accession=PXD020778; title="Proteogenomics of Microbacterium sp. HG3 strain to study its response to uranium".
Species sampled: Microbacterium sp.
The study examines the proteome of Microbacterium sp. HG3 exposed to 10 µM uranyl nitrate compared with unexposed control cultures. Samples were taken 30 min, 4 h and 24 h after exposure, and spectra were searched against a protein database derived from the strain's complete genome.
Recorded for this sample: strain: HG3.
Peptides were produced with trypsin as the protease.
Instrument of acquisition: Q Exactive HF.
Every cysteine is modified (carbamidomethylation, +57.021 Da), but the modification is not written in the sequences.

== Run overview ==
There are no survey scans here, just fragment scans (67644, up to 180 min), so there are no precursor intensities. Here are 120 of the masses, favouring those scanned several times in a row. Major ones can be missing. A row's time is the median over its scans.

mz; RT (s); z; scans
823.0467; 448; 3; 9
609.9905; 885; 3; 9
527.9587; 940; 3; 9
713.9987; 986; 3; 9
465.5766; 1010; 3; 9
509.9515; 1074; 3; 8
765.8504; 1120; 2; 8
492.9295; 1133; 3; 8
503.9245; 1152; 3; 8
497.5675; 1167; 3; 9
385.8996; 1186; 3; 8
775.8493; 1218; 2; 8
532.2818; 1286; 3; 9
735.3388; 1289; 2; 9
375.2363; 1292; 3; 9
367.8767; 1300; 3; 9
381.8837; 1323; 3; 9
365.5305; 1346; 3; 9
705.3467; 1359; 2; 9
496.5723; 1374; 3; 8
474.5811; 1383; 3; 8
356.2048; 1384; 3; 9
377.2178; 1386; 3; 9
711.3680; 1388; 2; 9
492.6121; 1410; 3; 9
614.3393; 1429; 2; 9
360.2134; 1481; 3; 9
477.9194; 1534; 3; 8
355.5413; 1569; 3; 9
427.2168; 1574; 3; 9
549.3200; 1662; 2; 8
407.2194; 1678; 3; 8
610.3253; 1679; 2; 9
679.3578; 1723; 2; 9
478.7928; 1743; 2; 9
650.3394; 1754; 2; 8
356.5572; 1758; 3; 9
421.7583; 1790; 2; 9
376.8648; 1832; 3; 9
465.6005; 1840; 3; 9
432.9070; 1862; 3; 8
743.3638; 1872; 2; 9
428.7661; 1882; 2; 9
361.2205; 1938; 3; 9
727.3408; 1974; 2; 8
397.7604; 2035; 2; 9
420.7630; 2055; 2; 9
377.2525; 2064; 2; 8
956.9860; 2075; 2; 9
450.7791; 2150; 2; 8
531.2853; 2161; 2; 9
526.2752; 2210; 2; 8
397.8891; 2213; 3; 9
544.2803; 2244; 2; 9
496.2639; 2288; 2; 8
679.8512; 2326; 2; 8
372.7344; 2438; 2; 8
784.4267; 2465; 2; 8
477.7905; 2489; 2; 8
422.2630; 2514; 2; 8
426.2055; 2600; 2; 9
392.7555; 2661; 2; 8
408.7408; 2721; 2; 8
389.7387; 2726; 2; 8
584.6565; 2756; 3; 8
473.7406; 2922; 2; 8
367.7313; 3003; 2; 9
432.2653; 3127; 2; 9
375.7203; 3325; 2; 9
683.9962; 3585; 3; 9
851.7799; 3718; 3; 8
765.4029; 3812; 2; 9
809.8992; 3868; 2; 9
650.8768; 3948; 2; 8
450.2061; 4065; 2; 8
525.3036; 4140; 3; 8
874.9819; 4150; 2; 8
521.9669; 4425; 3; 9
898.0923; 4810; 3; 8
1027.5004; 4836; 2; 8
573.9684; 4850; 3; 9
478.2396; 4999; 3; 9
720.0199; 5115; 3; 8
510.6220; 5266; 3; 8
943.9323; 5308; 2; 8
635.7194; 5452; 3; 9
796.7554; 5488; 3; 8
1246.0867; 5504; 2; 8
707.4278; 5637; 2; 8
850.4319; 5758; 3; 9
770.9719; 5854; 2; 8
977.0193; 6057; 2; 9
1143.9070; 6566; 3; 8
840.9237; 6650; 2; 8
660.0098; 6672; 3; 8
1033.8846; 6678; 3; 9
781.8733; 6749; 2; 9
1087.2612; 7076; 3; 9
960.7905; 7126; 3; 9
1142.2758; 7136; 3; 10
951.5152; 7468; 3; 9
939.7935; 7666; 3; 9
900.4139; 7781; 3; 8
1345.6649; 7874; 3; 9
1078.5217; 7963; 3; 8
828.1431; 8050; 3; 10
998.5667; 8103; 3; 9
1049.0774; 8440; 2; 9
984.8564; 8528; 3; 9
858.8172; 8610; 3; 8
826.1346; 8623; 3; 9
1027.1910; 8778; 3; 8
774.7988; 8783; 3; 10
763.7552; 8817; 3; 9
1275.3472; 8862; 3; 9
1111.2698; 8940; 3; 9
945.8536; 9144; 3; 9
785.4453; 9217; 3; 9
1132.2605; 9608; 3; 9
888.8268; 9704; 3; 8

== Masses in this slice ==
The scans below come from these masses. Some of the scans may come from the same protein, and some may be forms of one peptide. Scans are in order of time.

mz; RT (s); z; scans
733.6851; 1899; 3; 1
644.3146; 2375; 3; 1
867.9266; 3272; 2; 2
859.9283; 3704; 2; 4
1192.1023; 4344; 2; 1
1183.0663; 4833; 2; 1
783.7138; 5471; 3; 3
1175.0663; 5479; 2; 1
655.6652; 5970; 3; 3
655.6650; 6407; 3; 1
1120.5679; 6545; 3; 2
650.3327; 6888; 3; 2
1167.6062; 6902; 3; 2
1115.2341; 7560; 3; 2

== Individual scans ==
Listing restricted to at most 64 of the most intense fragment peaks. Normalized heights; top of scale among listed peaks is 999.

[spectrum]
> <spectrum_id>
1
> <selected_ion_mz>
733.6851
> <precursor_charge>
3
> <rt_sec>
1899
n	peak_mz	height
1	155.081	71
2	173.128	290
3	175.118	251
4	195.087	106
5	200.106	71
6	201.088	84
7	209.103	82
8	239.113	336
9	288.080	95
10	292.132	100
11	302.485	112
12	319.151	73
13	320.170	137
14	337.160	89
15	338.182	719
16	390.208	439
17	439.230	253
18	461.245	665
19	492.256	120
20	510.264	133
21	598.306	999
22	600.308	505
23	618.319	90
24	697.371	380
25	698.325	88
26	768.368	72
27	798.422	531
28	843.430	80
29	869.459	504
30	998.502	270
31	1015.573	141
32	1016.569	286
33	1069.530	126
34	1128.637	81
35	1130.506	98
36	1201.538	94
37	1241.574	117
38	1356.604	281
Top candidate: TVHTAYGLDGDAEATVHAGTGR
Conf.: near certain
What each peak is:
m/z 173.128: a2
m/z 175.118: y1
m/z 201.088: int AE
m/z 209.103: int HA
m/z 239.113: int HT
m/z 288.080: int DGD
m/z 320.170: b3-18
m/z 338.182: b3
m/z 390.208: y4
m/z 439.230: b4
m/z 461.245: y5
m/z 492.256: b5-18
m/z 510.264: b5
m/z 598.306: y6
m/z 697.371: y7
m/z 798.422: y8
m/z 843.430: b8
m/z 869.459: y9
m/z 998.502: y10
m/z 1069.530: y11
m/z 1130.506: b11
m/z 1201.538: b12
m/z 1241.574: y13
m/z 1356.604: y14

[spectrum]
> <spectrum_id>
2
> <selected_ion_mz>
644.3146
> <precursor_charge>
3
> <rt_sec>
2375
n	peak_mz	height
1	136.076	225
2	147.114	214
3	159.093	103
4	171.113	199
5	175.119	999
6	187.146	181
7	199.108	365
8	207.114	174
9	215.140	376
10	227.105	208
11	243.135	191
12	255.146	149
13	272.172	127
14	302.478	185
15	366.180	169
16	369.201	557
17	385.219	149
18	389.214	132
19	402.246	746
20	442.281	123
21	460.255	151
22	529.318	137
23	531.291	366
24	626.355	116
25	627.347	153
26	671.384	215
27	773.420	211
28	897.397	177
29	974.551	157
Top candidate: LDHVSSEEM[+15.9949]LELAANGAK picked at isotope +1
Conf.: very likely
What each peak is:
m/z 147.114: y1
m/z 366.180: b3
m/z 389.214: y4
m/z 460.255: y5
m/z 531.291: y6
m/z 627.347: y7-17
m/z 773.420: y8
m/z 897.397: b8

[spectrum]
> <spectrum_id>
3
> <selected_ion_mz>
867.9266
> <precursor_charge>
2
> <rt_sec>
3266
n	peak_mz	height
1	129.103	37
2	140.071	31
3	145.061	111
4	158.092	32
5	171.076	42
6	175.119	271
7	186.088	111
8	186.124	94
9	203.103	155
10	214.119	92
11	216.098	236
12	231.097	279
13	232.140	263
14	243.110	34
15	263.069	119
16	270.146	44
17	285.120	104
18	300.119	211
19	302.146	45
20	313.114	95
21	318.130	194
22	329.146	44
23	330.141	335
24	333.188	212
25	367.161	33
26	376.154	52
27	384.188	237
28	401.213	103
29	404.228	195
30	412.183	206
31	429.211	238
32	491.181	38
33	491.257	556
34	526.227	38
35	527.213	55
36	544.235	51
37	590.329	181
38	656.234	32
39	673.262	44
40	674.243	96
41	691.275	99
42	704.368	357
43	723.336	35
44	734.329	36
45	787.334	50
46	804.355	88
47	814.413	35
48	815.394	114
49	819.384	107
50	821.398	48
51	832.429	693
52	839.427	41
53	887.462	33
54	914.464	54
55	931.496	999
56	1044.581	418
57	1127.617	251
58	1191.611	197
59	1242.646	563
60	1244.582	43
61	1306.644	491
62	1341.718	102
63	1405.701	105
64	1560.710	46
Top candidate: SGANVDM[+15.9949]IVQNVSATGR
Conf.: near certain
What each peak is:
m/z 145.061: b2
m/z 158.092: y1-17
m/z 175.119: y1
m/z 186.088: int AN
m/z 186.124: int NV-28
m/z 214.119: int NV
m/z 216.098: b3
m/z 232.140: y2
m/z 243.110: int QN
m/z 263.069: int DM[+15.9949]
m/z 302.146: a4
m/z 313.114: b4-17
m/z 329.146: int NVD
m/z 330.141: b4
m/z 333.188: y3
m/z 376.154: int DM[+15.9949]I
m/z 401.213: a5
m/z 404.228: y4
m/z 412.183: b5-17
m/z 429.211: b5
m/z 491.257: y5
m/z 526.227: b6-18
m/z 527.213: b6-17
m/z 544.235: b6
m/z 590.329: y6
m/z 673.262: b7-18
m/z 674.243: b7-17
m/z 691.275: b7
m/z 704.368: y7
m/z 787.334: b8-17
m/z 804.355: b8
m/z 814.413: y8-18
m/z 815.394: y8-17
m/z 832.429: y8
m/z 839.427: b9-64
m/z 914.464: y9-17
m/z 931.496: y9
m/z 1044.581: y10
m/z 1127.617: y11-64
m/z 1191.611: y11
m/z 1242.646: y12-64
m/z 1306.644: y12
m/z 1341.718: y13-64
m/z 1405.701: y13

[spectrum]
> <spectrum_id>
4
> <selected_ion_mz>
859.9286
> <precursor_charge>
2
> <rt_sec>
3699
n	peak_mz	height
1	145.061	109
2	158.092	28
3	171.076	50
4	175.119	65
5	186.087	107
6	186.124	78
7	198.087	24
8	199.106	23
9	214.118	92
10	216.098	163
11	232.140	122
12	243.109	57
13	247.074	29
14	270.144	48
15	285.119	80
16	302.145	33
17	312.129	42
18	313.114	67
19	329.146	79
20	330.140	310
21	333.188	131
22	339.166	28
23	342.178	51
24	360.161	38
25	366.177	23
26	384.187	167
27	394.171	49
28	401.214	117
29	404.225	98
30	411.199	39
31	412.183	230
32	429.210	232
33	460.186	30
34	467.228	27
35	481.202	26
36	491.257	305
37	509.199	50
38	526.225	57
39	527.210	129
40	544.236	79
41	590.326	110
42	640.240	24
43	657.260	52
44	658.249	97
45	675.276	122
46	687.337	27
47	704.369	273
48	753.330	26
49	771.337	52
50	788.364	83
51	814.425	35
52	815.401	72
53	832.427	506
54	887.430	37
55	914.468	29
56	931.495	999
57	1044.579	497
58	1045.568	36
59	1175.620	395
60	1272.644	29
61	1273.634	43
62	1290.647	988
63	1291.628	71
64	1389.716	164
Relative to scan 3, the neutral mass is about 16.00 Da lighter. Shared peaks include scan 3's y3, y4, y5, y6, y7, y8, y9 and y10. Moved by the same mass: that scan's b7 to 675.276, b8 to 788.364, y11 to 1175.620, y12 to 1290.647, y13 to 1389.716.
Top candidate: SGANVDMIVQNVSATGR
Conf.: near certain
What each peak is:
m/z 145.061: b2
m/z 158.092: y1-17
m/z 175.119: y1
m/z 186.087: int AN
m/z 186.124: int NV-28
m/z 198.087: b3-18
m/z 214.118: int NV
m/z 216.098: b3
m/z 232.140: y2
m/z 243.109: int QN
m/z 247.074: int DM
m/z 302.145: a4
m/z 312.129: b4-18
m/z 313.114: b4-17
m/z 329.146: int NVD
m/z 330.140: b4
m/z 333.188: y3
m/z 342.178: int VQN
m/z 360.161: int DMI
m/z 401.214: a5
m/z 404.225: y4
m/z 411.199: b5-18
m/z 412.183: b5-17
m/z 429.210: b5
m/z 460.186: int NVDM
m/z 491.257: y5
m/z 526.225: b6-18
m/z 527.210: b6-17
m/z 544.236: b6
m/z 590.326: y6
m/z 657.260: b7-18
m/z 658.249: b7-17
m/z 675.276: b7
m/z 687.337: y7-17
m/z 704.369: y7
m/z 771.337: b8-17
m/z 788.364: b8
m/z 815.401: y8-17
m/z 832.427: y8
m/z 887.430: b9
m/z 914.468: y9-17
m/z 931.495: y9
m/z 1044.579: y10
m/z 1175.620: y11
m/z 1272.644: y12-18
m/z 1290.647: y12
m/z 1389.716: y13

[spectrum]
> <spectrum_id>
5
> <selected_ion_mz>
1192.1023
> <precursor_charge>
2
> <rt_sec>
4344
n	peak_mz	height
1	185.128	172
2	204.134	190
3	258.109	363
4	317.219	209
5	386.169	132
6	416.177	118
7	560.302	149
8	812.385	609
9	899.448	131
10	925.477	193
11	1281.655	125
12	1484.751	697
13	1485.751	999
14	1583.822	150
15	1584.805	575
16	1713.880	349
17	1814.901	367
Top candidate: ALAGEQTEVGFQNLIHDDQIGK
Conf.: very likely
What each peak is:
m/z 185.128: b2
m/z 204.134: y2
m/z 258.109: int EQ
m/z 317.219: y3
m/z 386.169: int AGEQ
m/z 416.177: int GEQT
m/z 560.302: y5
m/z 812.385: y7
m/z 899.448: b9
m/z 925.477: y8
m/z 1484.751: y13
m/z 1485.751: y13+i
m/z 1583.822: y14

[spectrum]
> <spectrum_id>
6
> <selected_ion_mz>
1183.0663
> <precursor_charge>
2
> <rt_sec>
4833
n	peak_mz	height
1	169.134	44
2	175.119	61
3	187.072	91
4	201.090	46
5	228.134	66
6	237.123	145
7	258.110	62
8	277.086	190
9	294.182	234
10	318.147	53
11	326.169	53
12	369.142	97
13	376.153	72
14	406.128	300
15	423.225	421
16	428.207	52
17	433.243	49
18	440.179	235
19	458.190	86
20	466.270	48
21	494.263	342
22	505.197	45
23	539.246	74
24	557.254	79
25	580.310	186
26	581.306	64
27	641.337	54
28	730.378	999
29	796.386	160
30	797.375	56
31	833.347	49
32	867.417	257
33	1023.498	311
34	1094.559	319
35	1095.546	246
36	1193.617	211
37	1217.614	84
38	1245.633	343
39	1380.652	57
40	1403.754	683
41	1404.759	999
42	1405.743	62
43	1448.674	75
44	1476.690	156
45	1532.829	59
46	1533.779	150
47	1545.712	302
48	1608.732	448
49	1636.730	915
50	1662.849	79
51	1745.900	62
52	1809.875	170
Top candidate: EAEGAVM[+15.9949]EEPIVAGVATDFSQAK
Conf.: near certain
What each peak is:
m/z 201.090: b2
m/z 228.134: int GAV
m/z 258.110: int AEG
m/z 318.147: int AVM[+15.9949]
m/z 369.142: b4-18
m/z 376.153: int VM[+15.9949]E
m/z 406.128: int M[+15.9949]EE
m/z 433.243: y4
m/z 440.179: b5-18
m/z 458.190: b5
m/z 505.197: int VM[+15.9949]EE
m/z 539.246: b6-18
m/z 557.254: b6
m/z 580.310: y5
m/z 796.386: y7
m/z 833.347: b8
m/z 867.417: y8
m/z 1023.498: y10
m/z 1094.559: y11
m/z 1193.617: y12
m/z 1403.754: y14
m/z 1404.759: y14+i

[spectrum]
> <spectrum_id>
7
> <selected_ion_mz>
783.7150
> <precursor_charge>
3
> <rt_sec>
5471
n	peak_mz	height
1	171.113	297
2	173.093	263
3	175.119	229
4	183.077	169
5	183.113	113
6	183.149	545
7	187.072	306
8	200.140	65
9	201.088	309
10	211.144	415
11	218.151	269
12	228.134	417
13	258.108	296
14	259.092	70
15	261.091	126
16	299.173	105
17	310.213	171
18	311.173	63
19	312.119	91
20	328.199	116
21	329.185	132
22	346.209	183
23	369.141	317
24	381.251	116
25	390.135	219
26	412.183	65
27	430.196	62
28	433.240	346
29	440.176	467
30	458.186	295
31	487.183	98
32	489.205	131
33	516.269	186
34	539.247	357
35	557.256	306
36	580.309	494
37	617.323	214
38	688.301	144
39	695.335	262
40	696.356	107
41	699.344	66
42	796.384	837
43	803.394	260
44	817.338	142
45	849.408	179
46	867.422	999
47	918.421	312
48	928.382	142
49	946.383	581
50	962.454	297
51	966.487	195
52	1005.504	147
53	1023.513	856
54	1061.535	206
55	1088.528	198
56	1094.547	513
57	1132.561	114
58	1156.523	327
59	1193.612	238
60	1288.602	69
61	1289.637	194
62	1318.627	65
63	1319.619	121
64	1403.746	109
Compared with scan 6, this peptide measures about 15.99 Da lighter. The peaks in common include scan 6's y4, y5, y7, y8, y10, y11, y12 and y14. Moved by the same mass: that scan's b8 to 817.338.
Top candidate: EAEGAVMEEPIVAGVATDFSQAK
Conf.: near certain
What each peak is:
m/z 171.113: int AV
m/z 173.093: a2
m/z 183.077: b2-18
m/z 183.149: int PI-28
m/z 187.072: int EG
m/z 200.140: y2-18
m/z 201.088: b2
m/z 211.144: int PI
m/z 218.151: y2
m/z 228.134: int GAV
m/z 258.108: int AEG
m/z 259.092: int EE
m/z 261.091: int ME
m/z 299.173: int AGVA
m/z 310.213: int PIV
m/z 312.119: b3-18
m/z 328.199: y3-18
m/z 329.185: y3-17
m/z 346.209: y3
m/z 369.141: b4-18
m/z 381.251: int PIVA
m/z 390.135: int MEE
m/z 430.196: a5
m/z 433.240: y4
m/z 440.176: b5-18
m/z 458.186: b5
m/z 487.183: int MEEP
m/z 489.205: int VMEE
m/z 539.247: b6-18
m/z 557.256: b6
m/z 580.309: y5
m/z 688.301: b7
m/z 695.335: y6
m/z 796.384: y7
m/z 817.338: b8
m/z 849.408: y8-18
m/z 867.422: y8
m/z 928.382: b9-18
m/z 946.383: b9
m/z 966.487: y9
m/z 1005.504: y10-18
m/z 1023.513: y10
m/z 1094.547: y11
m/z 1156.523: b11
m/z 1193.612: y12
m/z 1403.746: y14

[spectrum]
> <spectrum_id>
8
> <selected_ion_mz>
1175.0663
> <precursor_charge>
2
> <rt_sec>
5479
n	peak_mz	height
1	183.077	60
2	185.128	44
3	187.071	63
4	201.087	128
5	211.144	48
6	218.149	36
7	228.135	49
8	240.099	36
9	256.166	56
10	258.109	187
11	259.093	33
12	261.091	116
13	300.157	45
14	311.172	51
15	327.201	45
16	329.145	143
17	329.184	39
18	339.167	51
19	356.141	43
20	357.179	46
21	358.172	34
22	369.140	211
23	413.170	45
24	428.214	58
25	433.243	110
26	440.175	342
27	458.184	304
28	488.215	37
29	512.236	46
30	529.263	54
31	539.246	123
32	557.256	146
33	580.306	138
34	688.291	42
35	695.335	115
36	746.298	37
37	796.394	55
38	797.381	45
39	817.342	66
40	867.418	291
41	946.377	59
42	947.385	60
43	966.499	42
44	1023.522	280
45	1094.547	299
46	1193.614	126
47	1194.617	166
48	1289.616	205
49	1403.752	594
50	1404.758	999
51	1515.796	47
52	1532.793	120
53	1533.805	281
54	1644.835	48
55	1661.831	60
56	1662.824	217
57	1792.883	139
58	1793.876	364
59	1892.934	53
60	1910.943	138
Same neutral mass as scan 7, at another charge and at about the same time. Shared peaks include scan 7's y6, y7, y8, y9, y10, y11, y12 and y14.
Top candidate: EAEGAVMEEPIVAGVATDFSQAK
Conf.: near certain
What each peak is:
m/z 183.077: b2-18
m/z 187.071: int EG
m/z 201.087: b2
m/z 211.144: int PI
m/z 218.149: y2
m/z 228.135: int GAV
m/z 240.099: int AEG-18
m/z 258.109: int AEG
m/z 259.093: int EE
m/z 261.091: int ME
m/z 327.201: int VAGV
m/z 329.145: int AEGA
m/z 329.184: y3-17
m/z 357.179: int EGAV
m/z 369.140: b4-18
m/z 433.243: y4
m/z 440.175: b5-18
m/z 458.184: b5
m/z 529.263: a6
m/z 539.246: b6-18
m/z 557.256: b6
m/z 580.306: y5
m/z 688.291: b7
m/z 695.335: y6
m/z 796.394: y7
m/z 817.342: b8
m/z 867.418: y8
m/z 946.377: b9
m/z 947.385: b9+i
m/z 966.499: y9
m/z 1023.522: y10
m/z 1094.547: y11
m/z 1193.614: y12
m/z 1194.617: y12+i
m/z 1403.752: y14
m/z 1404.758: y14+i
m/z 1515.796: y15-17
m/z 1532.793: y15
m/z 1644.835: y16-17
m/z 1661.831: y16
m/z 1792.883: y17

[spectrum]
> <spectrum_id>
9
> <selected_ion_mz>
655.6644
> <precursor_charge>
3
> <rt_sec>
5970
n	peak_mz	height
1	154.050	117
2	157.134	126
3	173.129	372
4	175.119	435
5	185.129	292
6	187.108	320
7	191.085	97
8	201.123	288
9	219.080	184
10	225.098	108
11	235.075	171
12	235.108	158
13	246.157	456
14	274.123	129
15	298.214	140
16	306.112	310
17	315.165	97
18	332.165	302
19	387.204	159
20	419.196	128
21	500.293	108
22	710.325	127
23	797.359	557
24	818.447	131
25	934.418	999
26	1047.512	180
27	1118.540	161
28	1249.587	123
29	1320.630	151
Top candidate: ISM[+15.9949]ALLAMAIHSMGFEAR
Conf.: near certain
What each peak is:
m/z 157.134: int AL-28
m/z 173.129: a2
m/z 175.119: y1
m/z 185.129: int AL
m/z 191.085: int M[+15.9949]A-28
m/z 201.123: b2
m/z 219.080: int M[+15.9949]A
m/z 225.098: int HS
m/z 235.075: int SM[+15.9949]
m/z 246.157: y2
m/z 274.123: int AMA
m/z 298.214: int ALL
m/z 306.112: int SM[+15.9949]A
m/z 332.165: int M[+15.9949]AL
m/z 387.204: int LAMA
m/z 419.196: b4
m/z 710.325: y6
m/z 797.359: y7
m/z 934.418: y8
m/z 1047.512: y9
m/z 1118.540: y10
m/z 1249.587: y11
m/z 1320.630: y12

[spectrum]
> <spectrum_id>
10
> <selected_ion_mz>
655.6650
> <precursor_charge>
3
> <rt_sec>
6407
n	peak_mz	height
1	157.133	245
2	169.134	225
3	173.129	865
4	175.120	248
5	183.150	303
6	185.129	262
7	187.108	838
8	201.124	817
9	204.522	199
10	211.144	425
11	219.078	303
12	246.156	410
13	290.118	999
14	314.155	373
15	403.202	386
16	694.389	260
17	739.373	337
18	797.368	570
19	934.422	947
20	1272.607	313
The same precursor as scan 9, but 7 min later. A modification may sit on another residue here, which would move the fragments between the two sites. The peaks in common include that scan's b2, y1, y2, y7 and y8.
Top candidate: ISMALLAM[+15.9949]AIHSMGFEAR
Conf.: very likely
What each peak is:
m/z 157.133: int AL-28
m/z 173.129: a2
m/z 175.120: y1
m/z 185.129: int AL
m/z 201.124: b2
m/z 246.156: y2
m/z 290.118: int SMA
m/z 314.155: b3-18
m/z 403.202: b4
m/z 797.368: y7
m/z 934.422: y8

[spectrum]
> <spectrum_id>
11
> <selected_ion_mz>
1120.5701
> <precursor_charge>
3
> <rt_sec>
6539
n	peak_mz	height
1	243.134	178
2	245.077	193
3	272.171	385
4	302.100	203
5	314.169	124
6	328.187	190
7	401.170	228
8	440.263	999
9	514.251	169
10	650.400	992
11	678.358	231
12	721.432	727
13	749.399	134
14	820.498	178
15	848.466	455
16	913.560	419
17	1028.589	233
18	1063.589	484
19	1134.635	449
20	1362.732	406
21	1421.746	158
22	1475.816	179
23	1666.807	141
Top candidate: AGHDVVVAVSAM[+15.9949]GDTTDELLDLANEVAPIPAPR
Conf.: very likely
What each peak is:
m/z 243.134: int EL
m/z 245.077: int DE
m/z 272.171: y2
m/z 314.169: int DVV
m/z 440.263: y4
m/z 650.400: y6
m/z 678.358: b7
m/z 721.432: y7
m/z 749.399: b8
m/z 820.498: y8
m/z 848.466: b9
m/z 1063.589: y10
m/z 1134.635: y11
m/z 1362.732: y13
m/z 1475.816: y14
Probably mixed in: LVDEGVSGLFALGSTGETAYFTDDQRVELLR [z=3] - b3 328.187, b5 514.251, y7 913.560, y8 1028.589

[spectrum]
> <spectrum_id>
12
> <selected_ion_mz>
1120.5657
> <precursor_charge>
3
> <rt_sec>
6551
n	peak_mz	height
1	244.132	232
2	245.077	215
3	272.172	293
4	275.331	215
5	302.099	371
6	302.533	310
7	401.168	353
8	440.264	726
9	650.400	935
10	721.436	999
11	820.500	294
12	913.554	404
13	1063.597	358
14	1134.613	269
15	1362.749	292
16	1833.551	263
Same precursor as scan 11 and at about the same time. Recurring here: scan 11's y2, y4, y6, y7, y8, y10, y11 and y13.
Top candidate: AGHDVVVAVSAM[+15.9949]GDTTDELLDLANEVAPIPAPR
Conf.: very likely
What each peak is:
m/z 245.077: int DE
m/z 272.172: y2
m/z 440.264: y4
m/z 650.400: y6
m/z 721.436: y7
m/z 820.500: y8
m/z 1063.597: y10
m/z 1134.613: y11
m/z 1362.749: y13

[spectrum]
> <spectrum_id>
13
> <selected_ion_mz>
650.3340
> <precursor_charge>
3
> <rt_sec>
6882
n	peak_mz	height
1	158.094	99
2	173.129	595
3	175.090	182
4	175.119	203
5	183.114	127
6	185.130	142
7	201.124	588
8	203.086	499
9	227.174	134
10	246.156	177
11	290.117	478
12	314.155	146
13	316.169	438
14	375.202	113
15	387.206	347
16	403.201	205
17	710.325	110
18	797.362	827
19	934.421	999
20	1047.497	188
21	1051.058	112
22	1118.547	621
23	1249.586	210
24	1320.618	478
Compared with scan 9, this peptide measures about 15.99 Da lighter. Recurring here: that scan's y2, y6, y7, y8, y9, y10, y11 and y12. Shifted by that mass: scan 9's b4 to 403.201.
Top candidate: ISMALLAMAIHSMGFEAR
Conf.: near certain
What each peak is:
m/z 158.094: y1-17
m/z 173.129: a2
m/z 175.090: int MA-28
m/z 175.119: y1
m/z 183.114: b2-18
m/z 185.130: int AL
m/z 201.124: b2
m/z 203.086: int MA
m/z 227.174: int LL
m/z 246.156: y2
m/z 290.117: int SMA
m/z 314.155: b3-18
m/z 316.169: int MAL
m/z 375.202: y3
m/z 387.206: int LAMA
m/z 403.201: b4
m/z 710.325: y6
m/z 797.362: y7
m/z 934.421: y8
m/z 1047.497: y9
m/z 1118.547: y10
m/z 1249.586: y11
m/z 1320.618: y12

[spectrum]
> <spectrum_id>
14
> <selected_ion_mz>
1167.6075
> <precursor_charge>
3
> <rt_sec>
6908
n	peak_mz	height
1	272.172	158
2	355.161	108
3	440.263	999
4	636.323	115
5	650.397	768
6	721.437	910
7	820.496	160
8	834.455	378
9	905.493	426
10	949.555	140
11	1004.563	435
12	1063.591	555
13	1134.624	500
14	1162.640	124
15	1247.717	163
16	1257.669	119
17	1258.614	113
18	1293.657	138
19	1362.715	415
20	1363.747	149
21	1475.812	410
Top candidate: RAGHDVVVAVSAMGDTTDELLDLANEVAPIPAPR picked at isotope +1
Conf.: near certain
What each peak is:
m/z 272.172: y2
m/z 440.263: y4
m/z 636.323: b6
m/z 650.397: y6
m/z 721.437: y7
m/z 820.496: y8
m/z 834.455: b8
m/z 905.493: b9
m/z 949.555: y9
m/z 1004.563: b10
m/z 1063.591: y10
m/z 1134.624: y11
m/z 1162.640: b12
m/z 1247.717: y12
m/z 1293.657: b13
m/z 1362.715: y13
m/z 1475.812: y14

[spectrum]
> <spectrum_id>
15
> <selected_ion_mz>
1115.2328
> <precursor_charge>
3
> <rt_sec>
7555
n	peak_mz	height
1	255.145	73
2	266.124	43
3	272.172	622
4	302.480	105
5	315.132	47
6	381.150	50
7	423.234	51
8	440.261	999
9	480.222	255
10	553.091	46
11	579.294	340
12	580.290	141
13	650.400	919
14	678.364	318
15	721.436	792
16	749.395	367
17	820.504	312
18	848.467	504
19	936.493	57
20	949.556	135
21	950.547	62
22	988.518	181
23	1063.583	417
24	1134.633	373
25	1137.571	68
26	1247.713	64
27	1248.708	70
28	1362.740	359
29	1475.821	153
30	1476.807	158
Compared with scan 12, the neutral mass is about 16.00 Da lighter. Recurring here: scan 12's y2, y4, y6, y7, y8, y10, y11 and y13.
Top candidate: AGHDVVVAVSAMGDTTDELLDLANEVAPIPAPR
Conf.: near certain
What each peak is:
m/z 255.145: y2-17
m/z 266.124: b3
m/z 272.172: y2
m/z 315.132: int ANE
m/z 381.150: b4
m/z 423.234: y4-17
m/z 440.261: y4
m/z 480.222: b5
m/z 579.294: b6
m/z 650.400: y6
m/z 678.364: b7
m/z 721.436: y7
m/z 749.395: b8
m/z 820.504: y8
m/z 848.467: b9
m/z 949.556: y9
m/z 988.518: b11-18
m/z 1063.583: y10
m/z 1134.633: y11
m/z 1137.571: b12
m/z 1247.713: y12
m/z 1248.708: y12+i
m/z 1362.740: y13
m/z 1475.821: y14

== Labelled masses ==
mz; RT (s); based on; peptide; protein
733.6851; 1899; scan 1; TVHTAYGLDGDAEATVHAGTGR; Aspartate kinase (A0ACD4B3Z8)
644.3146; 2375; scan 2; LDHVSSEEM[+15.9949]LELAANGAK picked at isotope +1; Aspartate kinase (A0ACD4B3Z8)
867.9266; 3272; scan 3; SGANVDM[+15.9949]IVQNVSATGR; Aspartate kinase (A0ACD4B3Z8)
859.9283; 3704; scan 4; SGANVDMIVQNVSATGR; Aspartate kinase (A0ACD4B3Z8)
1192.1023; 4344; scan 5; ALAGEQTEVGFQNLIHDDQIGK; Aspartate kinase (A0ACD4B3Z8)
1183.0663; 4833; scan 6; EAEGAVM[+15.9949]EEPIVAGVATDFSQAK; Aspartate kinase (A0ACD4B3Z8)
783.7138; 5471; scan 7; EAEGAVMEEPIVAGVATDFSQAK; Aspartate kinase (A0ACD4B3Z8)
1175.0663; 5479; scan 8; EAEGAVMEEPIVAGVATDFSQAK; Aspartate kinase (A0ACD4B3Z8)
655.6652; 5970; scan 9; ISM[+15.9949]ALLAMAIHSMGFEAR; Aspartate kinase (A0ACD4B3Z8)
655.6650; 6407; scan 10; ISMALLAM[+15.9949]AIHSMGFEAR; Aspartate kinase (A0ACD4B3Z8)
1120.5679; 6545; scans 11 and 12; AGHDVVVAVSAM[+15.9949]GDTTDELLDLANEVAPIPAPR; Aspartate kinase (A0ACD4B3Z8)
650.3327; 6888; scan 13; ISMALLAMAIHSMGFEAR; Aspartate kinase (A0ACD4B3Z8)
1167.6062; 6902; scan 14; RAGHDVVVAVSAMGDTTDELLDLANEVAPIPAPR picked at isotope +1; Aspartate kinase (A0ACD4B3Z8)
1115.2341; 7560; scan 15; AGHDVVVAVSAMGDTTDELLDLANEVAPIPAPR; Aspartate kinase (A0ACD4B3Z8)

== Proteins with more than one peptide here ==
- Scans 1, 2, 3, 4, 5, 6, 7, 8, 9, 10, 11, 12, 13, 14 and 15: 8 peptides of Aspartate kinase (NMQ05_13965, A0ACD4B3Z8, Microbacterium maritypicum). These scans cover residues 31-64, 76-93, 193-210, 251-273, 296-312, 330-351 and 405-426 of its 426 residues.